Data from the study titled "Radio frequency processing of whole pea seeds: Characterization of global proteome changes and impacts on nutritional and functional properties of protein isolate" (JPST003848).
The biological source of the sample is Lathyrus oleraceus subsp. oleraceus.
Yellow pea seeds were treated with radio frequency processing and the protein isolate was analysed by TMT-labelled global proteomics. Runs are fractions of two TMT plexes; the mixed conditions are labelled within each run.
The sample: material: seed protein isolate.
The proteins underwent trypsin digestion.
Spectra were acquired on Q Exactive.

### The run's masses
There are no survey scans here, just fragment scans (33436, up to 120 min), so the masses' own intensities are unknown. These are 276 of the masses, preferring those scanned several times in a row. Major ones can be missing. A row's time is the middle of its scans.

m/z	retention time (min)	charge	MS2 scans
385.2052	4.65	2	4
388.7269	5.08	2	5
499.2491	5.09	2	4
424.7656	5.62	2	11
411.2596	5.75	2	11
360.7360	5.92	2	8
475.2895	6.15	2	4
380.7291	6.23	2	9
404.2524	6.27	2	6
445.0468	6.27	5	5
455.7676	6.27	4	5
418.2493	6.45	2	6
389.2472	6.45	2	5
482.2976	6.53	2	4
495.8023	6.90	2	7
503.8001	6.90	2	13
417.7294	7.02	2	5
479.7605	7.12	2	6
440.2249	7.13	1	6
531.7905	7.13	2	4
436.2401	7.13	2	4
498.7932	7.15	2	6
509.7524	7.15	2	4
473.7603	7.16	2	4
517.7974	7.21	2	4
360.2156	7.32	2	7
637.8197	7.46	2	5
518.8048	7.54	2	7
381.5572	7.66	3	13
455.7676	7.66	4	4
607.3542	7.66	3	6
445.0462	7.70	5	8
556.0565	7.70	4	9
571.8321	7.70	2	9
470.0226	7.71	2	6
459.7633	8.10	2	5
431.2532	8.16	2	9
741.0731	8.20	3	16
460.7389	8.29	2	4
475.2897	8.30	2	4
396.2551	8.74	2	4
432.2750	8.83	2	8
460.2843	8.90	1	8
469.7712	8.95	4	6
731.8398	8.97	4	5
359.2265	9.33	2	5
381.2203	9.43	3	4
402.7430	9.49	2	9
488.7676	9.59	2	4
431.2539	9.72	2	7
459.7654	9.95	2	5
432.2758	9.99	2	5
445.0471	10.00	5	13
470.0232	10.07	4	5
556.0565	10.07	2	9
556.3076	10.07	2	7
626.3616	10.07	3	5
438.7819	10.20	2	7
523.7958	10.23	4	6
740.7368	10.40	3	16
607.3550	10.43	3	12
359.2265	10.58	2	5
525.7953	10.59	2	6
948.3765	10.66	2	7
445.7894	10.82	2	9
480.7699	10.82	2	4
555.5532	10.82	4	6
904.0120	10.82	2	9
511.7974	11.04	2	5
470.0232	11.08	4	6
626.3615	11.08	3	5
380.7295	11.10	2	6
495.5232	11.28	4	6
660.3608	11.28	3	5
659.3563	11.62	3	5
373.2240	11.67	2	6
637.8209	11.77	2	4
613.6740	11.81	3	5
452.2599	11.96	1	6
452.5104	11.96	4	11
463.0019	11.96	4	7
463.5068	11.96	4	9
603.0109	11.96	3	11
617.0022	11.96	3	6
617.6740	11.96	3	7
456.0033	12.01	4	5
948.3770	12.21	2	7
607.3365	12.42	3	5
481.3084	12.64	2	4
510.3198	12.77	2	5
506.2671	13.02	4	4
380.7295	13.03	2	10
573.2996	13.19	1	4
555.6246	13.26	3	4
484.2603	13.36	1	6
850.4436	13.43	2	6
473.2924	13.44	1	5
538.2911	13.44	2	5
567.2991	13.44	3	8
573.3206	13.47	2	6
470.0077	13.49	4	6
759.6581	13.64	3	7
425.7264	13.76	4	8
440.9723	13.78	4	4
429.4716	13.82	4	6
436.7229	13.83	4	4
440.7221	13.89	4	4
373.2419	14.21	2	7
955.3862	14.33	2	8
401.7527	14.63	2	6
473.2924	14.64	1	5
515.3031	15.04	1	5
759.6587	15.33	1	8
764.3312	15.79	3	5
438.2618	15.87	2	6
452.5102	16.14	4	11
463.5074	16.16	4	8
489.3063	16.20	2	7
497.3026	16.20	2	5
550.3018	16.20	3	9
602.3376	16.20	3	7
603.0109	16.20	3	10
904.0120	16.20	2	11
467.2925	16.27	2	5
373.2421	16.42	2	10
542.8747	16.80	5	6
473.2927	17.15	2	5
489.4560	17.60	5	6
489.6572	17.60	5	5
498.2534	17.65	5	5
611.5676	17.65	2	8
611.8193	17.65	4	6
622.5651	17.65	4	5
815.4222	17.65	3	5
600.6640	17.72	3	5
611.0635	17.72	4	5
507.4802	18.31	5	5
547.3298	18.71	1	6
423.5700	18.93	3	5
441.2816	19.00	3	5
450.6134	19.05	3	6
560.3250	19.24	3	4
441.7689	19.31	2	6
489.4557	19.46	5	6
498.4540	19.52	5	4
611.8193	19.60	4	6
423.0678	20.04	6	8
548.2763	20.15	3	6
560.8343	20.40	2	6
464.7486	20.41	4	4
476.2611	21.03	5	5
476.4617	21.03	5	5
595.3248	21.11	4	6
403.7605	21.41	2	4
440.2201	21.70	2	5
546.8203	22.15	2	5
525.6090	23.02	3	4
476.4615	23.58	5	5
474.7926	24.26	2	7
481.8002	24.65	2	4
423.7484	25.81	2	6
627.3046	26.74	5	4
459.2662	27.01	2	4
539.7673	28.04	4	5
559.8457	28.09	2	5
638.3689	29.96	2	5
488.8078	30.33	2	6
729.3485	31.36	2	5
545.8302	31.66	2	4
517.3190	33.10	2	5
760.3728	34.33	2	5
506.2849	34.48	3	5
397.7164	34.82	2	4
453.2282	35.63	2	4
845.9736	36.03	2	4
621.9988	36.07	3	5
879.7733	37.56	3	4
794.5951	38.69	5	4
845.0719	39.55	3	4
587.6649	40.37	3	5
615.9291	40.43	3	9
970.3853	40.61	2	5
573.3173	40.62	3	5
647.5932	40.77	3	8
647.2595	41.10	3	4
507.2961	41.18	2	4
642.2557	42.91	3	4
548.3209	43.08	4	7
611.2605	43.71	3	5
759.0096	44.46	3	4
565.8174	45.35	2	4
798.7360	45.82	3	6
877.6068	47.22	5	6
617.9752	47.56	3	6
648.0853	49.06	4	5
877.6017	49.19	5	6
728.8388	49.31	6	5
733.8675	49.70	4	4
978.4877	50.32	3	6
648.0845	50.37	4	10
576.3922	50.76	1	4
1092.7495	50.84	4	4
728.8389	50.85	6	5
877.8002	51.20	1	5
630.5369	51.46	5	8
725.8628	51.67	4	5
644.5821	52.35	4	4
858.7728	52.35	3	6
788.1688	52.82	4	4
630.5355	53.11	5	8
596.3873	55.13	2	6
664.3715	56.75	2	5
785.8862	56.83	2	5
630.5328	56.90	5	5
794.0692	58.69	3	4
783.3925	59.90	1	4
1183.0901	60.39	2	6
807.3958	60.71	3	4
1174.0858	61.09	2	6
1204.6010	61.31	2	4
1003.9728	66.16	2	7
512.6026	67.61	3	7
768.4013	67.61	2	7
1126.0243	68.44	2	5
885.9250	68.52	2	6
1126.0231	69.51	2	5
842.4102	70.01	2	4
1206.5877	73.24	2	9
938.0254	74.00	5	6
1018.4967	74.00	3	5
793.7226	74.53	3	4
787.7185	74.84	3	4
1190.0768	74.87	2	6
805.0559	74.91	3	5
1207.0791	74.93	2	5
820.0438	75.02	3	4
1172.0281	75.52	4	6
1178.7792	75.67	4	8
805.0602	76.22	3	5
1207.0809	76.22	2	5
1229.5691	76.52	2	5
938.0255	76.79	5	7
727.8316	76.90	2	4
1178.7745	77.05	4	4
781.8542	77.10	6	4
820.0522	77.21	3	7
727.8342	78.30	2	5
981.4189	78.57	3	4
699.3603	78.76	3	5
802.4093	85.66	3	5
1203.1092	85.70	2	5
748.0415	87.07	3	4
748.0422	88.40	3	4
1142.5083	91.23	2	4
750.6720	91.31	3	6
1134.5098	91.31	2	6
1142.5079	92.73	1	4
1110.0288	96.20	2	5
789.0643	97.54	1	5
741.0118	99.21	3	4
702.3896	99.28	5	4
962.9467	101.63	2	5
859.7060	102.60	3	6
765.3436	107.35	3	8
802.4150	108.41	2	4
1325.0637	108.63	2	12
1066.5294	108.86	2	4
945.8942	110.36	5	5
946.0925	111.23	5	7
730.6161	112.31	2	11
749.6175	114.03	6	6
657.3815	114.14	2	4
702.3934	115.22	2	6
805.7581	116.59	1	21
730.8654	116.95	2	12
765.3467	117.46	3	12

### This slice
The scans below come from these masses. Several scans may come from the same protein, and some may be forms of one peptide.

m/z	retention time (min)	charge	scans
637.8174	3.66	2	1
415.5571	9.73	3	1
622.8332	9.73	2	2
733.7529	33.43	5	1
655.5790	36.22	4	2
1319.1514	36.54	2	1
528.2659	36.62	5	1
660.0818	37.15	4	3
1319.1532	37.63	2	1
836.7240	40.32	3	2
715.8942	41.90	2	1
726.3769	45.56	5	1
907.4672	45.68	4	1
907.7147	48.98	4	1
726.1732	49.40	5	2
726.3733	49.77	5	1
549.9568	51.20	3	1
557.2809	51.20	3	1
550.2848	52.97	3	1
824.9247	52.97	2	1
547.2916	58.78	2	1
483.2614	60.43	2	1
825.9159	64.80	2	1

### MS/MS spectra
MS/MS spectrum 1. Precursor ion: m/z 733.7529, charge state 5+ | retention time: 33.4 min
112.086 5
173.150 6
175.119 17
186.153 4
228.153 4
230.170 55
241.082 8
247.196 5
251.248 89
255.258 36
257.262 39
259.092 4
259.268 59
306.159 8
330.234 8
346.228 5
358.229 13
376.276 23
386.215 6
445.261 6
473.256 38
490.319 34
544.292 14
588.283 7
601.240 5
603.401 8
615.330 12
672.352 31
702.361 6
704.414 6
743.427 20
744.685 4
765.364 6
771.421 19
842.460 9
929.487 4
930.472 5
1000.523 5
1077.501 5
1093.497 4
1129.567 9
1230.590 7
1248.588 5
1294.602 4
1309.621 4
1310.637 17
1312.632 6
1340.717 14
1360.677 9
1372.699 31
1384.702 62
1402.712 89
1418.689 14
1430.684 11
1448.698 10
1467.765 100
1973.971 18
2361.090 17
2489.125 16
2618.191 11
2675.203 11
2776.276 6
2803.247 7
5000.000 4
Identified fragments: y1+ +K[TMT6plex] (376.276); y2+ +N (490.319); y3+ +I (603.401); b2+ +[TMT6plex]-NE (473.256); b3+ +N[Deamidated] (588.283); b12+ (1973.971); b14+++ +EE (744.685); b15+ +E (2361.090); b17+ +EQ (2618.191); b18+ +G (2675.203); a2+ (445.261); imm R-NH3 (112.086); whole tag (230.170)
Matches:
#1 [TMT6plex]-NEN[Deamidated]QQEQRK[TMT6plex]EDDEEEEQGEEEINK[TMT6plex], fairly high
Protein: Vicilin (P13918)

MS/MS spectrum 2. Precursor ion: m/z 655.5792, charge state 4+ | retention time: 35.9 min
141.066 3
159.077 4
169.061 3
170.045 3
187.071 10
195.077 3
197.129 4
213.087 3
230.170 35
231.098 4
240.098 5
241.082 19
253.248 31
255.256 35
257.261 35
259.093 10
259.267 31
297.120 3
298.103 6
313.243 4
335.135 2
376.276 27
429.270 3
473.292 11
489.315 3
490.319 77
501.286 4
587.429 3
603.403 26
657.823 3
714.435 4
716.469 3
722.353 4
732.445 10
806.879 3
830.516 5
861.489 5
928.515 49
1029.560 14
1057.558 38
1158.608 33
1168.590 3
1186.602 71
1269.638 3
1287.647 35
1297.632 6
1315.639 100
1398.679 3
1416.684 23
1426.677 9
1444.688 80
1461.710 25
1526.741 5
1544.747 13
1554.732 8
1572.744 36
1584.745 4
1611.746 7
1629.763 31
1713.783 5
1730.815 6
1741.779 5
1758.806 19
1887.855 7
Identified fragments: none made
Matches: unknown

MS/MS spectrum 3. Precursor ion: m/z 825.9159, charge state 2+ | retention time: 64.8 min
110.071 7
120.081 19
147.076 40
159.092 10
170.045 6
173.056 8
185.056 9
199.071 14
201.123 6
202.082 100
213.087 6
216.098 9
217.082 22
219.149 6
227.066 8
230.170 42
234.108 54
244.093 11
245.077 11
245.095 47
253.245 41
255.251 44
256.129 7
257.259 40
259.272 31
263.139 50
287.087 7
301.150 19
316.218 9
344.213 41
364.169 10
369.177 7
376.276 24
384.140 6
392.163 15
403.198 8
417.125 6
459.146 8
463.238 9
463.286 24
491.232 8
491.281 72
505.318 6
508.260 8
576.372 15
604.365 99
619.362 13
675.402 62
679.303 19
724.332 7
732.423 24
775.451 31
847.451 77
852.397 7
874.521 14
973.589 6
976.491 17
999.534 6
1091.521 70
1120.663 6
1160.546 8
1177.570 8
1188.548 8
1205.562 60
Identified fragments: y1+ +Q (147.076); y2+ +S (234.108); y11+ (1160.546); b1+ +[TMT6plex]-N (344.213); b2+ +F (491.281); b3+ +L (604.365); b4+ +A (675.402); b5+ +G (732.423); b6+ +D (847.451); b7+ +E (976.491); b8+ +D (1091.521); b9+ +N (1205.562); y2-H2O+ (216.098); y2-NH3+ (217.082); a1+ (316.218); a2+ (463.286); a3+ (576.372); a9+ (1177.570); internal-GD (173.056); internal-IS (201.123); internal-DE-H2O (227.066); internal-AGD (244.093); internal-DE (245.077); internal-GDED (417.125); imm F (120.081); whole tag (230.170)
Matches:
#1 [TMT6plex]-NFLAGDEDNVISQ, high
Protein: Vicilin (P13918)

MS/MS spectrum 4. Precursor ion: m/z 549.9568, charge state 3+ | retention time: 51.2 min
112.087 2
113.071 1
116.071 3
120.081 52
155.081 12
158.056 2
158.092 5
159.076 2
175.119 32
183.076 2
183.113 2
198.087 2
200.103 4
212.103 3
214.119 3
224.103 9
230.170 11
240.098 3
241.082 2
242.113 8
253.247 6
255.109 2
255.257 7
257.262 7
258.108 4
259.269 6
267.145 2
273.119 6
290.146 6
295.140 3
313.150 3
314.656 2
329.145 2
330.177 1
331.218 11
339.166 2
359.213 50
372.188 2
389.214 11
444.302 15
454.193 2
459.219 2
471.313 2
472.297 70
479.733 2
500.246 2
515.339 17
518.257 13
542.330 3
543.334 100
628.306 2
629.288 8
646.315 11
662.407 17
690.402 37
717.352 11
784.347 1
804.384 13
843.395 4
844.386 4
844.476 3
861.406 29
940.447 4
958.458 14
Identified fragments: y1+ +R (175.119); y2+ +D (290.146); y3+ +V (389.214); y4+ +E (518.257); y5+ +Q (646.315); y6+ +A (717.352); y7+ +S (804.384); y8+ +G (861.406); y9+ +P (958.458); y9++ (479.733); b1+ +[TMT6plex]-E (359.213); b2+ +L (472.297); b3+ +A (543.334); b4+ +F (690.402); b6+ +PG (844.476); y1-NH3+ (158.092); y2-NH3+ (273.119); y3-NH3+ (372.188); y4-H2O+ (500.246); y5-H2O+ (628.306); y5-NH3+ (629.288); y5-H2O++ (314.656); y8-H2O+ (843.395); y8-NH3+ (844.386); y9-H2O+ (940.447); a1+ (331.218); a2+ (444.302); a3+ (515.339); a4+ (662.407); internal-PG (155.081); internal-SA (159.076); internal-AQ (200.103); internal-PGS-H2O (224.103); internal-QE-H2O (240.098); internal-PGS (242.113); internal-QE (258.108); internal-PGSA (313.150); internal-AQE (329.145); imm R-NH3 (112.087); imm F (120.081); whole tag (230.170)
Matches:
#1 [TMT6plex]-ELAFPGSAQEVDR, high
Protein: Vicilin (P13918)

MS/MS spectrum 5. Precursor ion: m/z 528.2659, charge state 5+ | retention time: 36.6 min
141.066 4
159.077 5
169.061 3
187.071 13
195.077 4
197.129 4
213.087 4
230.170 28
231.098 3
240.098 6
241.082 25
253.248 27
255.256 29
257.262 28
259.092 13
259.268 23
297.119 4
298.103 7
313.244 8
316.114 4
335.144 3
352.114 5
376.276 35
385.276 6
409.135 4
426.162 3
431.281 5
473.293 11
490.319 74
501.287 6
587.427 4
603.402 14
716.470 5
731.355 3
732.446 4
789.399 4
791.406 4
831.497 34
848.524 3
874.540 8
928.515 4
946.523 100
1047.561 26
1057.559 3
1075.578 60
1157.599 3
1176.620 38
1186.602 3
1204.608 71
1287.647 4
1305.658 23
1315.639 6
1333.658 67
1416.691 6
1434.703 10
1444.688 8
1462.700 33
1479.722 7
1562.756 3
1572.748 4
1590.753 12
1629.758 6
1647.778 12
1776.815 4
Against scan 1, the neutral mass is about 1027.43 Da lighter. The peaks in common include that scan's y1+, y2+ and y3+. Shifted by that mass: scan 1's b12+ to 946.523 (b4+ here), b15+ to 1333.658 (b7+ here), b17+ to 1590.753 (b9+ here), b18+ to 1647.778 (b10+ here).
Identified fragments: y1+ +K[TMT6plex] (376.276); y2+ +N (490.319); y3+ +I (603.402); y4+ +E (732.446); y7+ +GEE (1047.561); b1+ +[TMT6plex]-K[TMT6plex] (587.427); b2+ +E (716.470); b3+ +D (831.497); b4+ +D (946.523); b6+ +EE (1204.608); b7+ +E (1333.658); b8+ +E (1462.700); b9+ +Q (1590.753); b10+ +G (1647.778); b11+ +E (1776.815); y2-NH3+ (473.293); y8-H2O+ (1157.599); b4-H2O+ (928.515); b5-H2O+ (1057.559); b6-H2O+ (1186.602); b7-H2O+ (1315.639); b8-H2O+ (1444.688); b9-H2O+ (1572.748); b10-H2O+ (1629.758); a6+ (1176.620); a7+ (1305.658); a8+ (1434.703); a9+ (1562.756); internal-GE-CO (159.077); internal-GE-H2O (169.061); internal-GE (187.071); internal-EE-CO (231.098); internal-EE-H2O (241.082); internal-EE (259.092); internal-GEE-H2O (298.103); internal-GEE (316.114); whole tag (230.170)
Matches:
#1 [TMT6plex]-K[TMT6plex]EDDEEEEQGEEEINK[TMT6plex], high
Protein: Vicilin (P13918)

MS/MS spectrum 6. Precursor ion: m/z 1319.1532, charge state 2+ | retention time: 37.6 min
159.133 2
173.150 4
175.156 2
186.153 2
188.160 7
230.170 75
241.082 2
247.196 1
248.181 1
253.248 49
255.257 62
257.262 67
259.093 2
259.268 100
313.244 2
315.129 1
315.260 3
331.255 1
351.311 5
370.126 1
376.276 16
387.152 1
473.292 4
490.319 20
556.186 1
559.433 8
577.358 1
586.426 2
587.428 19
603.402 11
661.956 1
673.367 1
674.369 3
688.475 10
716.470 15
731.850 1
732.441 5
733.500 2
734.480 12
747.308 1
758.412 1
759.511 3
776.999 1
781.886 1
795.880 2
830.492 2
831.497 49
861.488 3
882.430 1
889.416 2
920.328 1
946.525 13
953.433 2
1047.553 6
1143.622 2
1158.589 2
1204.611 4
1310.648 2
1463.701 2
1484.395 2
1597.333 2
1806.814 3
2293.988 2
The same neutral mass as scan 5, at another charge. The peaks in common include scan 5's b3+, b4+, b6+, y1+, y2+, y3+, y4+ and y7+.
Identified fragments: y1+ +K[TMT6plex] (376.276); y2+ +N (490.319); y3+ +I (603.402); y4+ +E (732.441); y5+ +E (861.488); y7+ +GE (1047.553); y13+ (1806.814); b1+ +[TMT6plex]-K[TMT6plex] (587.428); b2+ +E (716.470); b3+ +D (831.497); b4+ +D (946.525); b6+ +EE (1204.611); b8++ +EE (731.850); b9++ +Q (795.880); b12++ +GEE (953.433); y2-NH3+ (473.292); y8-NH3+ (1158.589); a1+ (559.433); a2+ (688.475); precursor-NH3++ (1310.648); internal-EQG (315.129); internal-EEQ (387.152); whole tag (230.170)
Matches:
#1 [TMT6plex]-K[TMT6plex]EDDEEEEQGEEEINK[TMT6plex], high
Protein: Vicilin (P13918)

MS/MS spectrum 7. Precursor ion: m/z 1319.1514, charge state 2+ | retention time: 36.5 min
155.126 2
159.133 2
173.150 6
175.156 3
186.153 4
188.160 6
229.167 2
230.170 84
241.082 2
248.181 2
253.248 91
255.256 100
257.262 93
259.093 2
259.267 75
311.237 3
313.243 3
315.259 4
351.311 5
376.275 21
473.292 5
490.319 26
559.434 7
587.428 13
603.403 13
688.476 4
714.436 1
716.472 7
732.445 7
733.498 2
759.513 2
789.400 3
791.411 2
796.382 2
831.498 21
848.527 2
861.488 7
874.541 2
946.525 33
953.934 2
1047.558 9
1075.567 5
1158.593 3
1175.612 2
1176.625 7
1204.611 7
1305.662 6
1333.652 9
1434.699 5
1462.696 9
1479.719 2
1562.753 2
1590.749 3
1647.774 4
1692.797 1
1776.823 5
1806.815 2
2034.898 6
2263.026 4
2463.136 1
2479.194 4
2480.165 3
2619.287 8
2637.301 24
Same precursor as scan 6. Recurring here: that scan's b6+, y1+, y2+, y3+, y4+, y5+, y7+ and y13+.
Identified fragments: y1+ +K[TMT6plex] (376.275); y2+ +N (490.319); y3+ +I (603.403); y4+ +E (732.445); y5+ +E (861.488); y7+ +GE (1047.558); y8+ +Q (1175.612); y13+ (1806.815); b1+ +[TMT6plex]-K[TMT6plex] (587.428); b2+ +E (716.472); b3+ +D (831.498); b4+ +D (946.525); b5+ +E (1075.567); b6+ +E (1204.611); b7+ +E (1333.652); b8+ +E (1462.696); b9+ +Q (1590.749); b10+ +G (1647.774); b11+ +E (1776.823); b13+ +EE (2034.898); y2-NH3+ (473.292); y4-H2O+ (714.436); y8-NH3+ (1158.593); a1+ (559.434); a2+ (688.476); a7+ (1305.662); a8+ (1434.699); a9+ (1562.753); precursor+ (2637.301); whole tag (230.170)
Matches:
#1 [TMT6plex]-K[TMT6plex]EDDEEEEQGEEEINK[TMT6plex], high
Protein: Vicilin (P13918)

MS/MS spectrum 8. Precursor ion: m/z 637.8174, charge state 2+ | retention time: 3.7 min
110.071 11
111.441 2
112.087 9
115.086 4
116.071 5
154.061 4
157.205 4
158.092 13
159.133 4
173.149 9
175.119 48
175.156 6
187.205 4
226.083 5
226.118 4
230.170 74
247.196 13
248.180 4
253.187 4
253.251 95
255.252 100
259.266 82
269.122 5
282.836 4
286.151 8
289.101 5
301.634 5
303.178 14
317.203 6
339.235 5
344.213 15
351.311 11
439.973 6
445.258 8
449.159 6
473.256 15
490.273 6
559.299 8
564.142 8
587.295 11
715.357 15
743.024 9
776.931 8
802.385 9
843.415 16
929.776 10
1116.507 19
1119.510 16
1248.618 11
Identified fragments: y1+ +R (175.119); y2+ +Q (303.178); y6+ (802.385); b1+ +[TMT6plex]-N (344.213); b2+ +E (473.256); b3+ +N (587.295); b4+ +Q (715.357); b5+ +Q (843.415); y1-NH3+ (158.092); y2-NH3+ (286.151); a2+ (445.258); a3+ (559.299); imm R-NH3 (112.087); whole tag (230.170)
Matches:
#1 [TMT6plex]-NENQQEQR, high
Protein: Vicilin (P13918)

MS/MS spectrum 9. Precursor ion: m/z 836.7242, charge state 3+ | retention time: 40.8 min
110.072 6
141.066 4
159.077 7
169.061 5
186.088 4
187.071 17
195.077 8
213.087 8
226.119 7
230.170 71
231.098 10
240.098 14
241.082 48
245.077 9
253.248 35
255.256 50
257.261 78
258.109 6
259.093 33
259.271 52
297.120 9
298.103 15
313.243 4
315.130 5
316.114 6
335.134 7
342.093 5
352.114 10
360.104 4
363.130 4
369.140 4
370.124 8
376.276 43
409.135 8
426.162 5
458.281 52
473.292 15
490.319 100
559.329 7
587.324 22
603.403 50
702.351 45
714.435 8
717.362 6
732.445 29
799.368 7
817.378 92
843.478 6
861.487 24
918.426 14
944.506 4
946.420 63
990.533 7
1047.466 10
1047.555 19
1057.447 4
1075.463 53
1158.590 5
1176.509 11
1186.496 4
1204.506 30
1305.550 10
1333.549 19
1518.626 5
Against scan 7, this peptide measures about 129.14 Da lighter. The peaks in common include that scan's y1+, y2+, y3+, y4+, y5+ and y7+. Shifted by that mass: that scan's b1+ to 458.281, b2+ to 587.324, b3+ to 702.351, b4+ to 817.378, b5+ to 946.420.
Identified fragments: y1+ +K[TMT6plex] (376.276); y2+ +N (490.319); y3+ +I (603.403); y4+ +E (732.445); y5+ +E (861.487); y6+ +E (990.533); y7+ +G (1047.555); b1+ +[TMT6plex]-K[Succinyl] (458.281); b2+ +E (587.324); b3+ +D (702.351); b4+ +D (817.378); b5+ +E (946.420); b6+ +E (1075.463); b7+ +E (1204.506); b8+ +E (1333.549); b10+ +QG (1518.626); y2-NH3+ (473.292); y4-H2O+ (714.435); y5-H2O+ (843.478); y8-NH3+ (1158.590); b4-H2O+ (799.368); b6-H2O+ (1057.447); b7-H2O+ (1186.496); a2+ (559.329); a5+ (918.426); a6+ (1047.466); a7+ (1176.509); a8+ (1305.550); internal-GE-CO (159.077); internal-GE-H2O (169.061); internal-QG (186.088); internal-GE (187.071); internal-EE-CO (231.098); internal-EQ-H2O (240.098); internal-EE-H2O (241.082); internal-ED (245.077); internal-EQ (258.109); internal-EE (259.093); internal-EQG-H2O (297.120); internal-GEE-H2O (298.103); internal-EQG (315.130); internal-GEE (316.114); internal-EDD-H2O (342.093); internal-EDD (360.104); whole tag (230.170)
Matches:
#1 [TMT6plex]-K[Succinyl]EDDEEEEQGEEEINK[TMT6plex], fairly high
Protein: Vicilin (P13918)

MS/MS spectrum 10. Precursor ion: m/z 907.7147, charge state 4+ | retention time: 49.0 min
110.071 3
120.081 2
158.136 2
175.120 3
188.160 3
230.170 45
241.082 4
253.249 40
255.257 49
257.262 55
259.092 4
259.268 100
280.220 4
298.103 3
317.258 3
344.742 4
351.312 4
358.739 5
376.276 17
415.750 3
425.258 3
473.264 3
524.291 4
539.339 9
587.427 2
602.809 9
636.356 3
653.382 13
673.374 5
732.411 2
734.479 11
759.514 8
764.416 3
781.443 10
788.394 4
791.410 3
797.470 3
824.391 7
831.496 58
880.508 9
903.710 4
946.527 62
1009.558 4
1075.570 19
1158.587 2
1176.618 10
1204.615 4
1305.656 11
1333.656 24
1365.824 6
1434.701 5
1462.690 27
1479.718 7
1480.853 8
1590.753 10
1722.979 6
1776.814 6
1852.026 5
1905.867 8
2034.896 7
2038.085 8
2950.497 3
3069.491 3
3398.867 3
Relative to scan 5, this peptide measures about 990.54 Da heavier. Shared peaks include scan 5's b3+, b4+, b6+, b7+, b8+, b9+, b11+ and y1+. Shifted by that mass: that scan's y2+ to 1480.853 (y8+ here), y4+ to 1722.979 (y10+ here), y7+ to 2038.085 (y13+ here).
Identified fragments: y1+ +K[TMT6plex] (376.276); y2+ +Y (539.339); y3+ +N (653.382); y4+ +Q (781.443); y5+ +V (880.508); y7+ +K[TMT6plex]Q (1365.824); y8+ +N[Deamidated] (1480.853); y9++ +I (797.470); y10+ +E (1722.979); y11+ +E (1852.026); y13+ +GE (2038.085); b1+ +[TMT6plex]-K[TMT6plex] (587.427); b2++ +E (358.739); b3+ +D (831.496); b4+ +D (946.527); b5+ +E (1075.570); b6+ +E (1204.615); b6++ (602.809); b7+ +E (1333.656); b8+ +E (1462.690); b9+ +Q (1590.753); b10++ +G (824.391); b11+ +E (1776.814); b12+ +E (1905.867); b13+ +E (2034.896); y3-NH3+ (636.356); y4-NH3+ (764.416); y8-NH3++ (732.411); b19-NH3++ (1479.718); a6+ (1176.618); a7+ (1305.656); a8+ (1434.701); internal-EE-H2O (241.082); internal-EE (259.092); whole tag (230.170)
Matches:
#1 [TMT6plex]-K[TMT6plex]EDDEEEEQGEEEIN[Deamidated]K[TMT6plex]QVQNYK[TMT6plex], medium
#2 [TMT6plex]-K[TMT6plex]EDDEEEEQGEEEINK[TMT6plex]Q[Deamidated]VQNYK[TMT6plex], very low
Protein: Vicilin (P13918)

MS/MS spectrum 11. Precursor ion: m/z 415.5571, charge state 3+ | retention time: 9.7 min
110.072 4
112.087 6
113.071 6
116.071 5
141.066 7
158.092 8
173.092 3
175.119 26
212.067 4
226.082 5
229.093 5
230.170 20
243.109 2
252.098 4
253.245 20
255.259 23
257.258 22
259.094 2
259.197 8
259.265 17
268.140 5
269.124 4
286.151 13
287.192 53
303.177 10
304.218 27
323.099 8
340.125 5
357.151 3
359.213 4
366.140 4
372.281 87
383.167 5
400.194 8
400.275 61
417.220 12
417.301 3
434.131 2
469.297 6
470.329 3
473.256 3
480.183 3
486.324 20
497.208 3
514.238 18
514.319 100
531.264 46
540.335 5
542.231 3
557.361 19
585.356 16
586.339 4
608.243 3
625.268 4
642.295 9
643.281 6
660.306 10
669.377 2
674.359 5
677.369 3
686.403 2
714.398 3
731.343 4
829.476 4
Identified fragments: y1+ +R (175.119); y2+ +Q (303.177); y3+ +N (417.220); y4+ +N (531.264); y5+ +E (660.306); y6+ +A (731.343); b1+ +[TMT6plex]-G (287.192); b2+ +I (400.275); b3+ +N (514.319); b4+ +A (585.356); b5+ +E (714.398); y1-NH3+ (158.092); y2-NH3+ (286.151); y3-NH3+ (400.194); y4-NH3+ (514.238); y5-H2O+ (642.295); y5-NH3+ (643.281); a1+ (259.197); a2+ (372.281); a3+ (486.324); a4+ (557.361); a5+ (686.403); internal-NN (229.093); internal-NQ (243.109); internal-NNQ (357.151); imm R-NH3 (112.087); whole tag (230.170)
Matches:
#1 [TMT6plex]-GINAENNQR, high
Protein: Vicilin (P13918)

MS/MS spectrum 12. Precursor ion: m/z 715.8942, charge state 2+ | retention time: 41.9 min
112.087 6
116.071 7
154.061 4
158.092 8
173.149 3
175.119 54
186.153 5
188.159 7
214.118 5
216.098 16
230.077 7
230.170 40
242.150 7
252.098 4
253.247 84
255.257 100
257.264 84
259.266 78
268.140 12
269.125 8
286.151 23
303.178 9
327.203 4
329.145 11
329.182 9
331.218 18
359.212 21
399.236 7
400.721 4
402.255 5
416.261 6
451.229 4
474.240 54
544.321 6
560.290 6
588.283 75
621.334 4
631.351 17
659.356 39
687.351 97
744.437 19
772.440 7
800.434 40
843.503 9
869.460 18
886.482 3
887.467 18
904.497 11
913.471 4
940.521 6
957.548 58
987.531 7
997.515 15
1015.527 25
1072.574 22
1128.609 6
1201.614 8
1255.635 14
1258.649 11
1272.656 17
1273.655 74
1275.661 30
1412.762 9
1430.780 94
Identified fragments: y1+ +R (175.119); y2+ +Q (303.178); y3+ +I (416.261); y4+ +Q (544.321); y5+ +S (631.351); y6+ +I (744.437); y7+ +V (843.503); y8+ +N (957.548); y9+ +D (1072.574); b1+ +[TMT6plex]-E (359.212); b2+ +D (474.240); b3+ +N (588.283); b4+ +V (687.351); b5+ +I (800.434); b6+ +S (887.467); b7+ +Q (1015.527); b8+ +I (1128.609); y1-NH3+ (158.092); y2-NH3+ (286.151); y3-NH3+ (399.236); y8-NH3+ (940.521); b6-H2O+ (869.460); b7-H2O+ (997.515); a1+ (331.218); a3+ (560.290); a4+ (659.356); a5+ (772.440); a7+ (987.531); precursor+ (1430.780); internal-NV (214.118); internal-SQ (216.098); internal-DN (230.077); internal-QI (242.150); internal-NVI (327.203); internal-DNV (329.145); internal-ISQ (329.182); imm R-NH3 (112.087); whole tag (230.170)
Matches:
#1 [TMT6plex]-EDNVISQIQR, high
Protein: Vicilin (P13918)

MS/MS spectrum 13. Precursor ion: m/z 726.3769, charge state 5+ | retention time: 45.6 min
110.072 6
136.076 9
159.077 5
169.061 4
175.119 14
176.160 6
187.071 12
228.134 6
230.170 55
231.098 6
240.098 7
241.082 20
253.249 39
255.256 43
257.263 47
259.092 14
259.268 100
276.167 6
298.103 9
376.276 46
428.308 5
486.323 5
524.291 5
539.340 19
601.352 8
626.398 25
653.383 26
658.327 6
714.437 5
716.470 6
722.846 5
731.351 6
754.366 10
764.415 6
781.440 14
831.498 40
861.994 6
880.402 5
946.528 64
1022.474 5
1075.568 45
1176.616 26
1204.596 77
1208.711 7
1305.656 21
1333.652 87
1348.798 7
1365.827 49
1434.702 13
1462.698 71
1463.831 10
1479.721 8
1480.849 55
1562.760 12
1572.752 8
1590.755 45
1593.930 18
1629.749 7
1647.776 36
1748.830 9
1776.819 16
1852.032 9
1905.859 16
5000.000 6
Against scan 5, this peptide measures about 990.55 Da heavier. Shared peaks include scan 5's b3+, b4+, b7+, b8+, b9+, b10+, b11+ and y1+. Moved by the same mass: that scan's y2+ to 1480.849 (y8+ here), y3+ to 1593.930 (y9+ here).
Identified fragments: y1+ +K[TMT6plex] (376.276); y2+ +Y (539.340); y3+ +N (653.383); y4+ +Q (781.440); y7+ +K[TMT6plex]QV (1365.827); y8+ +N[Deamidated] (1480.849); y9+ +I (1593.930); y10++ +E (861.994); y11+ +E (1852.032); b2+ +[TMT6plex]-K[TMT6plex]E (716.470); b3+ +D (831.498); b4+ +D (946.528); b5+ +E (1075.568); b7+ +EE (1333.652); b8+ +E (1462.698); b9+ +Q (1590.755); b10+ +G (1647.776); b11+ +E (1776.819); b12+ +E (1905.859); y4-NH3+ (764.415); y7-NH3+ (1348.798); y8-NH3+ (1463.831); b7-H2O++ (658.327); b8-H2O++ (722.846); b9-H2O+ (1572.752); b11-NH3++ (880.402); b19-NH3++ (1479.721); a7+ (1305.656); a8+ (1434.702); a9+ (1562.760); a11+ (1748.830); internal-GE-CO (159.077); internal-GE-H2O (169.061); internal-GE (187.071); internal-QV (228.134); internal-EE-CO (231.098); internal-EE-H2O (241.082); internal-EE (259.092); internal-K[TMT6plex]Q (486.323); internal-N[Deamidated]K[TMT6plex]Q (601.352); internal-IN[Deamidated]K[TMT6plex]Q (714.437); imm Y (136.076); whole tag (230.170)
Matches:
#1 [TMT6plex]-K[TMT6plex]EDDEEEEQGEEEIN[Deamidated]K[TMT6plex]QVQNYK[TMT6plex], fairly high
Protein: Vicilin (P13918)

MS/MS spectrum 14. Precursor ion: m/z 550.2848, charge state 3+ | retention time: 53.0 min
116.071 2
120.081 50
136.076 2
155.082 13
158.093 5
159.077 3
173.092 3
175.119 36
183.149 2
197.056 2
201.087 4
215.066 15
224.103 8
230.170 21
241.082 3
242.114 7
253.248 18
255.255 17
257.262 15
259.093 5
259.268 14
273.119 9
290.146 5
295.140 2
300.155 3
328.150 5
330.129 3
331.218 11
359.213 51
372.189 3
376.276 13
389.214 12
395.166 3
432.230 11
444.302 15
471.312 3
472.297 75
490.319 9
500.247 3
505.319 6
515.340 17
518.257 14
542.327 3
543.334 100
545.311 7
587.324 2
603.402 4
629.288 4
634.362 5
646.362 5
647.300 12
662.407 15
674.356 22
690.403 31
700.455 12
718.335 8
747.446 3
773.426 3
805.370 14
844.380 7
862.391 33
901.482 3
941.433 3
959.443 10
Compared with scan 4, the neutral mass is about 0.98 Da heavier. The peaks in common include scan 4's b1+, b2+, b3+, b4+, y1+, y2+, y3+ and y4+. Shifted by that mass: that scan's y5+ to 647.300, y6+ to 718.335, y7+ to 805.370, y8+ to 862.391, y9+ to 959.443.
Identified fragments: y1+ +R (175.119); y2+ +D (290.146); y3+ +V (389.214); y4+ +E (518.257); y5+ +Q[Deamidated] (647.300); y6+ +A (718.335); y7+ +S (805.370); y8+ +G (862.391); y9+ +P (959.443); b1+ +[TMT6plex]-E (359.213); b2+ +L (472.297); b3+ +A (543.334); b4+ +F (690.403); y1-NH3+ (158.093); y2-NH3+ (273.119); y3-NH3+ (372.189); y4-H2O+ (500.247); y5-H2O+ (629.288); y8-H2O+ (844.380); y9-H2O+ (941.433); a1+ (331.218); a2+ (444.302); a3+ (515.340); a4+ (662.407); internal-PG (155.082); internal-SA (159.077); internal-AQ[Deamidated]-CO (173.092); internal-AQ[Deamidated] (201.087); internal-PGS-H2O (224.103); internal-Q[Deamidated]E-H2O (241.082); internal-PGS (242.114); internal-Q[Deamidated]E (259.093); internal-AQ[Deamidated]E (330.129); imm F (120.081); whole tag (230.170)
Matches:
#1 [TMT6plex]-ELAFPGSAQ[Deamidated]EVDR, high
Protein: Vicilin (P13918)

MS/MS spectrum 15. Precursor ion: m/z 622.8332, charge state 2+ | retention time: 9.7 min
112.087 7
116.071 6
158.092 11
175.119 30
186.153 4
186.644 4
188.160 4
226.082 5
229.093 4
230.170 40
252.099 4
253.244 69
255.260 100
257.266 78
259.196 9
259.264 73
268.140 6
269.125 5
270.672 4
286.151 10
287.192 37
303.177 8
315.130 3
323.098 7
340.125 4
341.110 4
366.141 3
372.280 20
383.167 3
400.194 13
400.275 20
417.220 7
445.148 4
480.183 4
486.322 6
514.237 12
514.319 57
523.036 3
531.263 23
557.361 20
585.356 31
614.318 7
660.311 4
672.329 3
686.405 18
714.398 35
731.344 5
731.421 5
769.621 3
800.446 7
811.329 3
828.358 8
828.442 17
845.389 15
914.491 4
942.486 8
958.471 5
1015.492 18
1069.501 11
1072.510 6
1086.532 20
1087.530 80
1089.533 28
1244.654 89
The same neutral mass as scan 11, in a different charge state and at about the same time. Recurring here: that scan's b4+, b5+, y1+, y2+, y3+, y4+, y5+ and y6+.
Identified fragments: y1+ +R (175.119); y2+ +Q (303.177); y3+ +N (417.220); y4+ +N (531.263); y5+ +E (660.311); y6+ +A (731.344); y7+ +N (845.389); y8+ +I (958.471); b1+ +[TMT6plex]-G (287.192); b2+ +I (400.275); b3+ +N (514.319); b4+ +A (585.356); b5+ +E (714.398); b6+ +N (828.442); b7+ +N (942.486); y1-NH3+ (158.092); y2-NH3+ (286.151); y3-NH3+ (400.194); y4-NH3+ (514.237); y7-NH3+ (828.358); a1+ (259.196); a2+ (372.280); a3+ (486.322); a4+ (557.361); a5+ (686.405); a6+ (800.446); a7+ (914.491); precursor-NH3++ (614.318); precursor+ (1244.654); internal-NAE (315.130); imm R-NH3 (112.087); whole tag (230.170)
Matches:
#1 [TMT6plex]-GINAENNQR, high
Protein: Vicilin (P13918)

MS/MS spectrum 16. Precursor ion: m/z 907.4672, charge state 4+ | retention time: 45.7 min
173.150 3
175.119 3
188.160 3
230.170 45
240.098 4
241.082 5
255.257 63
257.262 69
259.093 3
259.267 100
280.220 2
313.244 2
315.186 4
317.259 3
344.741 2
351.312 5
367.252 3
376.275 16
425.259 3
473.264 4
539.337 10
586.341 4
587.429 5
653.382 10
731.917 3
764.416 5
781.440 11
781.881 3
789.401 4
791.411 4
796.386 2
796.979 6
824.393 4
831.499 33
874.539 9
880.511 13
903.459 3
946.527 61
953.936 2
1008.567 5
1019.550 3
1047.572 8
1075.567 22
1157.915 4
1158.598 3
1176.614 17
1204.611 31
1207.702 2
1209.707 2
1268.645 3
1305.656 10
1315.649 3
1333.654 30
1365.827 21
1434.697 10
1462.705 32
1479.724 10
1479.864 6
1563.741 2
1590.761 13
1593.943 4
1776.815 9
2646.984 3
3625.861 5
Relative to scan 13, this peptide measures about 1.01 Da lighter. Shared peaks include that scan's b8+, b9+, b11+, y1+, y2+, y3+, y4+ and y7+. Moved by the same mass: that scan's y8+ to 1479.864.
Identified fragments: y1+ +K[TMT6plex] (376.275); y2+ +Y (539.337); y3+ +N (653.382); y4+ +Q (781.440); y5+ +V (880.511); y6+ +Q (1008.567); y7+ +K[TMT6plex] (1365.827); y8+ +N (1479.864); y9++ +I (796.979); b1+ +[TMT6plex]-K[TMT6plex] (587.429); b3+ +ED (831.499); b4+ +D (946.527); b5+ +E (1075.567); b6+ +E (1204.611); b7+ +E (1333.654); b8+ +E (1462.705); b9+ +Q (1590.761); b10++ +G (824.393); b11+ +E (1776.815); y4-NH3+ (764.416); y8-NH3++ (731.917); b7-H2O+ (1315.649); a5+ (1047.572); a6+ (1176.614); a7+ (1305.656); a8+ (1434.697); internal-EE-H2O (241.082); internal-EE (259.093); whole tag (230.170)
Matches:
#1 [TMT6plex]-K[TMT6plex]EDDEEEEQGEEEINK[TMT6plex]QVQNYK[TMT6plex], high
Protein: Vicilin (P13918)

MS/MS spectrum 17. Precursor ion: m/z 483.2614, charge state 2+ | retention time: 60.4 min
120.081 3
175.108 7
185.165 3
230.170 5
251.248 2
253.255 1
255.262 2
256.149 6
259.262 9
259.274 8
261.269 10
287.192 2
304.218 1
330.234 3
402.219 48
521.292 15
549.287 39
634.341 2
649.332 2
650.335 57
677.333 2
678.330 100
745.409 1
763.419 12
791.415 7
Identified fragments: y2+ +VG (175.108); b1+ +[TMT6plex]-G (287.192); b2+ +D (402.219); b3+ +F (549.287); b4+ +E (678.330); b5+ +L (791.415); a3+ (521.292); a4+ (650.335); a5+ (763.419); imm F (120.081); whole tag (230.170)
Matches:
#1 [TMT6plex]-GDFELVG, fairly high
Protein: Vicilin (P13918)

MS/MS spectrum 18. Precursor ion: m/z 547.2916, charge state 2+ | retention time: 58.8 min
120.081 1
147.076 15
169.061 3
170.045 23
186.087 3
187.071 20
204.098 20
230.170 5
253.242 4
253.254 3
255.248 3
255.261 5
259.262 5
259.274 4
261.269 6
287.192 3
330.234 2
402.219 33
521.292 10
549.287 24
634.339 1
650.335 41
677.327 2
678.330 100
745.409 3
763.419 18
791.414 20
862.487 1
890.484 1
Against scan 17, the neutral mass is about 128.06 Da heavier. The peaks in common include scan 17's b1+, b2+, b3+, b4+ and b5+.
Identified fragments: y1+ +Q (147.076); y2+ +G (204.098); b1+ +[TMT6plex]-G (287.192); b2+ +D (402.219); b3+ +F (549.287); b4+ +E (678.330); b5+ +L (791.414); b6+ +V (890.484); y2-H2O+ (186.087); y2-NH3+ (187.071); a3+ (521.292); a4+ (650.335); a5+ (763.419); a6+ (862.487); imm F (120.081); whole tag (230.170)
Matches:
#1 [TMT6plex]-GDFELVGQ, high
Protein: Vicilin (P13918)

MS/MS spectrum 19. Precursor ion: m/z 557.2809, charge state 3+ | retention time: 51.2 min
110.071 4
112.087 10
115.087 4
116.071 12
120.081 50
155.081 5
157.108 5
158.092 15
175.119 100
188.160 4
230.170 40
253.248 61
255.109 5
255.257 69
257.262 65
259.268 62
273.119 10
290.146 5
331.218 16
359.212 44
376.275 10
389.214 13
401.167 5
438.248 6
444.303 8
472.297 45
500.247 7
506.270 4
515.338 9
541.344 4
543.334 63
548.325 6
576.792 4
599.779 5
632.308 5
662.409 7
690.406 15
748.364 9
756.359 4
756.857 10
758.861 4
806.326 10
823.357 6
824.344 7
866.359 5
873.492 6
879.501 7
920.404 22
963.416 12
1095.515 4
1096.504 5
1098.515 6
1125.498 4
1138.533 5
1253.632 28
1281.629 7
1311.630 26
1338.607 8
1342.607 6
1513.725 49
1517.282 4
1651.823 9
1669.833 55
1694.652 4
Compared with scan 4, the neutral mass is about 21.97 Da heavier. Shared peaks include that scan's b1+, b2+, b3+, b4+, y1+, y2+ and y3+.
Identified fragments: y1+ +R (175.119); y2+ +D (290.146); y3+ +V (389.214); y11++ (599.779); y12+ +L (1311.630); b1+ +[TMT6plex]-E (359.212); b2+ +L (472.297); b3+ +A (543.334); b4+ +F (690.406); b10+ (1281.629); y1-H2O+ (157.108); y1-NH3+ (158.092); y2-NH3+ (273.119); y8-NH3+ (866.359); y9-NH3+ (963.416); a1+ (331.218); a2+ (444.303); a3+ (515.338); a4+ (662.409); a10+ (1253.632); precursor+ (1669.833); imm R-NH3 (112.087); imm F (120.081); whole tag (230.170)
Matches:
#1 [TMT6plex]-ELAFPGSAQEVDR and a sodium ion in place of a proton (+21.982 Da), position not fixed by the fragments, fairly high
Protein: Vicilin (P13918)

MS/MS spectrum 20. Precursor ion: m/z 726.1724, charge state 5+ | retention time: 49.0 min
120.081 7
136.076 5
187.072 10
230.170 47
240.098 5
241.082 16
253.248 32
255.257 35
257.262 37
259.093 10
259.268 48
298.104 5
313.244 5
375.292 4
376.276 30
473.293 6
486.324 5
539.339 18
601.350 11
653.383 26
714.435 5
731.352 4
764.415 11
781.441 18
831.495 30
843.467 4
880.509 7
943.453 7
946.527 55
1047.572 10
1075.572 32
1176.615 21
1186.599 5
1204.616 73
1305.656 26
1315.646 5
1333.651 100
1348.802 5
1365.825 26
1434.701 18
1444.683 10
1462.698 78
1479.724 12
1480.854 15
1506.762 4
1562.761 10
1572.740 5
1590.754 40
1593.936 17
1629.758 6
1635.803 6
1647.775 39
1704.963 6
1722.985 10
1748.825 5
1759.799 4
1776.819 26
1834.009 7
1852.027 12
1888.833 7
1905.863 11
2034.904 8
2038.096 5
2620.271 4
The same neutral mass as scan 16, at another charge, but 3 min later. The peaks in common include scan 16's b9+, b11+, y1+, y2+, y3+, y4+, y5+ and y7+.
Identified fragments: y1+ +K[TMT6plex] (376.276); y2+ +Y (539.339); y3+ +N (653.383); y4+ +Q (781.441); y5+ +V (880.509); y7+ +K[TMT6plex]Q (1365.825); b3+ +[TMT6plex]-K[TMT6plex]ED (831.495); b4+ +D (946.527); b5+ +E (1075.572); b6+ +E (1204.616); b7+ +E (1333.651); b8+ +E (1462.698); b9+ +Q (1590.754); b10+ +G (1647.775); b11+ +E (1776.819); b12+ +E (1905.863); b13+ +E (2034.904); y4-NH3+ (764.415); y7-NH3+ (1348.802); y10-NH3+ (1704.963); y11-NH3+ (1834.009); b6-H2O+ (1186.599); b7-H2O+ (1315.646); b8-H2O+ (1444.683); b9-H2O+ (1572.740); b10-H2O+ (1629.758); b11-NH3+ (1759.799); b12-NH3+ (1888.833); a5+ (1047.572); a6+ (1176.615); a7+ (1305.656); a8+ (1434.701); a9+ (1562.761); a11+ (1748.825); internal-GE (187.072); internal-EE-H2O (241.082); internal-EE (259.093); internal-K[TMT6plex]Q (486.324); internal-EINK[TMT6plex] (714.435); imm Y (136.076); whole tag (230.170)
Matches:
#1 [TMT6plex]-K[TMT6plex]EDDEEEEQGEEEINK[TMT6plex]QVQNYK[TMT6plex], fairly high
Protein: Vicilin (P13918)

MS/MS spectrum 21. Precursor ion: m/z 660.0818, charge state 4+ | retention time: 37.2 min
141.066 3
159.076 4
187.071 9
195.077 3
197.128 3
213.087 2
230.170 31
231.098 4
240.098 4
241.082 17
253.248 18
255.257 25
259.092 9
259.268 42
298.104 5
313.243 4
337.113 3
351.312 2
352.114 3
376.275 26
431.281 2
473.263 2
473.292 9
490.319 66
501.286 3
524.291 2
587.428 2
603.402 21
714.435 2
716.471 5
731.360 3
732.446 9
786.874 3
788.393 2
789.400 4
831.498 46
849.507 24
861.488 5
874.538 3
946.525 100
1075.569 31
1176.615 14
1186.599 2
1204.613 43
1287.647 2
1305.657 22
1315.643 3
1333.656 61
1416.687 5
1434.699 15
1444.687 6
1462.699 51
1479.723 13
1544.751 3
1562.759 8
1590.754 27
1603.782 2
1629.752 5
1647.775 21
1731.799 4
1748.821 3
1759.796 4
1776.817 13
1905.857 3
The same neutral mass as scan 5, at another charge. Recurring here: scan 5's b8+, b9+, b10+, b11+, y1+, y2+, y3+ and y4+.
Identified fragments: y1+ +K[TMT6plex] (376.275); y2+ +N (490.319); y3+ +I (603.402); y4+ +E (732.446); y5+ +E (861.488); b1+ +[TMT6plex]-K[TMT6plex] (587.428); b2+ +E (716.471); b3+ +D (831.498); b4+ +D (946.525); b5+ +E (1075.569); b6+ +E (1204.613); b7+ +E (1333.656); b8+ +E (1462.699); b9+ +Q (1590.754); b10+ +G (1647.775); b11+ +E (1776.817); b12+ +E (1905.857); y2-NH3+ (473.292); y4-H2O+ (714.435); b6-H2O+ (1186.599); b7-H2O+ (1315.643); b8-H2O+ (1444.687); b9-H2O++ (786.874); b10-H2O+ (1629.752); b11-NH3+ (1759.796); a6+ (1176.615); a7+ (1305.657); a8+ (1434.699); a9+ (1562.759); a11+ (1748.821); internal-GE-CO (159.076); internal-GE (187.071); internal-EE-CO (231.098); internal-EE-H2O (241.082); internal-EE (259.092); whole tag (230.170)
Matches:
#1 [TMT6plex]-K[TMT6plex]EDDEEEEQGEEEINK[TMT6plex], high
Protein: Vicilin (P13918)

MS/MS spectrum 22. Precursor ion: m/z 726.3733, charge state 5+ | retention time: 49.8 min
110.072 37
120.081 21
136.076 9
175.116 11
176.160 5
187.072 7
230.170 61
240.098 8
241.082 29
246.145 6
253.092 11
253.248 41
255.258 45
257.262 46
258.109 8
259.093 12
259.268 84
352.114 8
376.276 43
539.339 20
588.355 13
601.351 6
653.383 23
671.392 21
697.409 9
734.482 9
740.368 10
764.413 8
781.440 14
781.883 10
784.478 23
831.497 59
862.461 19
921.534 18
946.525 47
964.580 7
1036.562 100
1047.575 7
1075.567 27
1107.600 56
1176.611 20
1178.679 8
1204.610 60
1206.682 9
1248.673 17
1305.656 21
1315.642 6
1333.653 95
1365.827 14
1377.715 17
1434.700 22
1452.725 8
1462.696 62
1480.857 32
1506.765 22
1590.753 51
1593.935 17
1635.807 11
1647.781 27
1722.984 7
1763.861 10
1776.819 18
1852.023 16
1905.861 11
Same precursor as scan 13, but 4 min later. Shared peaks include that scan's y1+, y2+, y3+, y4+, y7+, y8+, y9+ and y11+.
Identified fragments: y1+ +K[TMT6plex] (376.276); y2+ +Y (539.339); y3+ +N (653.383); y4+ +Q (781.440); y7+ +K[TMT6plex]QV (1365.827); y8+ +N[Deamidated] (1480.857); y9+ +I (1593.935); y10+ +E (1722.984); y11+ +E (1852.023); b3+ +[TMT6plex]-K[TMT6plex]ED (831.497); b4+ +D (946.525); b5+ +E (1075.567); b6+ +E (1204.610); b7+ +E (1333.653); b8+ +E (1462.696); b9+ +Q (1590.753); b10+ +G (1647.781); b11+ +E (1776.819); b12+ +E (1905.861); y4-NH3+ (764.413); b7-H2O+ (1315.642); a5+ (1047.575); a6+ (1176.611); a7+ (1305.656); a8+ (1434.700); internal-GE (187.072); internal-EQ-H2O (240.098); internal-EE-H2O (241.082); internal-EQ (258.109); internal-EE (259.093); internal-N[Deamidated]K[TMT6plex]Q (601.351); imm Y (136.076); whole tag (230.170)
Matches:
#1 [TMT6plex]-K[TMT6plex]EDDEEEEQGEEEIN[Deamidated]K[TMT6plex]QVQNYK[TMT6plex], high
Protein: Vicilin (P13918)

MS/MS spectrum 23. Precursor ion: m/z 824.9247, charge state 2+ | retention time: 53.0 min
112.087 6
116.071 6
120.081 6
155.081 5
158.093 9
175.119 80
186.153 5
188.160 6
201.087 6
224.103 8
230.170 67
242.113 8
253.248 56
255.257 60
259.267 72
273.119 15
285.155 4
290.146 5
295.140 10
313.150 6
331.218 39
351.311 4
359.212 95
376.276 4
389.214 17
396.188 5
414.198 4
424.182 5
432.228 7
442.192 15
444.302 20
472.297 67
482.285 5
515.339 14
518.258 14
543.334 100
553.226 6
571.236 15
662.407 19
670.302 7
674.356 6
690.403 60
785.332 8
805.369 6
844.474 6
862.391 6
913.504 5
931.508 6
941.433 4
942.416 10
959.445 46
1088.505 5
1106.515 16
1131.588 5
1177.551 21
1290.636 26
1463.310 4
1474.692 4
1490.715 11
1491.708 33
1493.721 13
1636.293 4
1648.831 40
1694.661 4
The same neutral mass as scan 14, at another charge and at about the same time. Shared peaks include scan 14's b4+, y1+, y2+, y3+, y4+, y7+, y8+ and y9+.
Identified fragments: y1+ +R (175.119); y2+ +D (290.146); y3+ +V (389.214); y4+ +E (518.258); y7+ +SAQ[Deamidated] (805.369); y8+ +G (862.391); y9+ +P (959.445); y10+ +F (1106.515); y11+ +A (1177.551); y12+ +L (1290.636); b1+ +[TMT6plex]-E (359.212); b2+ +L (472.297); b3+ +A (543.334); b4+ +F (690.403); b6+ +PG (844.474); b7+ +S (931.508); b9+ +AQ[Deamidated] (1131.588); y1-NH3+ (158.093); y2-NH3+ (273.119); y9-H2O+ (941.433); y9-NH3+ (942.416); y10-H2O+ (1088.505); b7-H2O+ (913.504); a1+ (331.218); a2+ (444.302); a3+ (515.339); a4+ (662.407); precursor+ (1648.831); internal-PG (155.081); internal-AQ[Deamidated] (201.087); internal-PGS-H2O (224.103); internal-PGS (242.113); internal-PGSA (313.150); internal-PGSAQ[Deamidated] (442.192); internal-PGSAQ[Deamidated]E (571.236); imm R-NH3 (112.087); imm F (120.081); whole tag (230.170)
Matches:
#1 [TMT6plex]-ELAFPGSAQ[Deamidated]EVDR, high
Protein: Vicilin (P13918)

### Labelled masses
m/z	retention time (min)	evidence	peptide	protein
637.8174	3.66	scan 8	[TMT6plex]-NENQQEQR	Vicilin (P13918)
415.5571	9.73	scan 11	[TMT6plex]-GINAENNQR	Vicilin (P13918)
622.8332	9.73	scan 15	[TMT6plex]-GINAENNQR	Vicilin (P13918)
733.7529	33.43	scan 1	[TMT6plex]-NEN[Deamidated]QQEQRK[TMT6plex]EDDEEEEQGEEEINK[TMT6plex]	Vicilin (P13918)
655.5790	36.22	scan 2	no label	-
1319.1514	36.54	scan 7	[TMT6plex]-K[TMT6plex]EDDEEEEQGEEEINK[TMT6plex]	Vicilin (P13918)
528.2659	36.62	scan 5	[TMT6plex]-K[TMT6plex]EDDEEEEQGEEEINK[TMT6plex]	Vicilin (P13918)
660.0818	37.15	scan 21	[TMT6plex]-K[TMT6plex]EDDEEEEQGEEEINK[TMT6plex]	Vicilin (P13918)
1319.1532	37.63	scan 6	[TMT6plex]-K[TMT6plex]EDDEEEEQGEEEINK[TMT6plex]	Vicilin (P13918)
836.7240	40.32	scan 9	[TMT6plex]-K[Succinyl]EDDEEEEQGEEEINK[TMT6plex]	Vicilin (P13918)
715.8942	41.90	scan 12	[TMT6plex]-EDNVISQIQR	Vicilin (P13918)
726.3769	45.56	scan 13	[TMT6plex]-K[TMT6plex]EDDEEEEQGEEEIN[Deamidated]K[TMT6plex]QVQNYK[TMT6plex]	Vicilin (P13918)
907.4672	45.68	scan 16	[TMT6plex]-K[TMT6plex]EDDEEEEQGEEEINK[TMT6plex]QVQNYK[TMT6plex]	Vicilin (P13918)
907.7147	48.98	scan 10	[TMT6plex]-K[TMT6plex]EDDEEEEQGEEEIN[Deamidated]K[TMT6plex]QVQNYK[TMT6plex] (site uncertain)	Vicilin (P13918)
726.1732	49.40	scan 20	[TMT6plex]-K[TMT6plex]EDDEEEEQGEEEINK[TMT6plex]QVQNYK[TMT6plex]	Vicilin (P13918)
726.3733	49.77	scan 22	[TMT6plex]-K[TMT6plex]EDDEEEEQGEEEIN[Deamidated]K[TMT6plex]QVQNYK[TMT6plex]	Vicilin (P13918)
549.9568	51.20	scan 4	[TMT6plex]-ELAFPGSAQEVDR	Vicilin (P13918)
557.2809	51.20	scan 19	[TMT6plex]-ELAFPGSAQEVDR with a sodium ion in place of a proton (+21.982 Da) (unlocalised)	Vicilin (P13918)
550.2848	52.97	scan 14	[TMT6plex]-ELAFPGSAQ[Deamidated]EVDR	Vicilin (P13918)
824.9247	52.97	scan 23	[TMT6plex]-ELAFPGSAQ[Deamidated]EVDR	Vicilin (P13918)
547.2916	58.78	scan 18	[TMT6plex]-GDFELVGQ	Vicilin (P13918)
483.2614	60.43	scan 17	[TMT6plex]-GDFELVG	Vicilin (P13918)
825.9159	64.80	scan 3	[TMT6plex]-NFLAGDEDNVISQ	Vicilin (P13918)

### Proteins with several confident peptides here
- Scans 1, 3, 4, 5, 6, 7, 8, 9, 10, 11, 12, 13, 14, 15, 16, 17, 18, 19, 20, 21, 22 and 23: 10 peptides of Vicilin (P13918). These scans cover residues 318-325, 327-356, 387-411 and 415-427 of its 459 residues.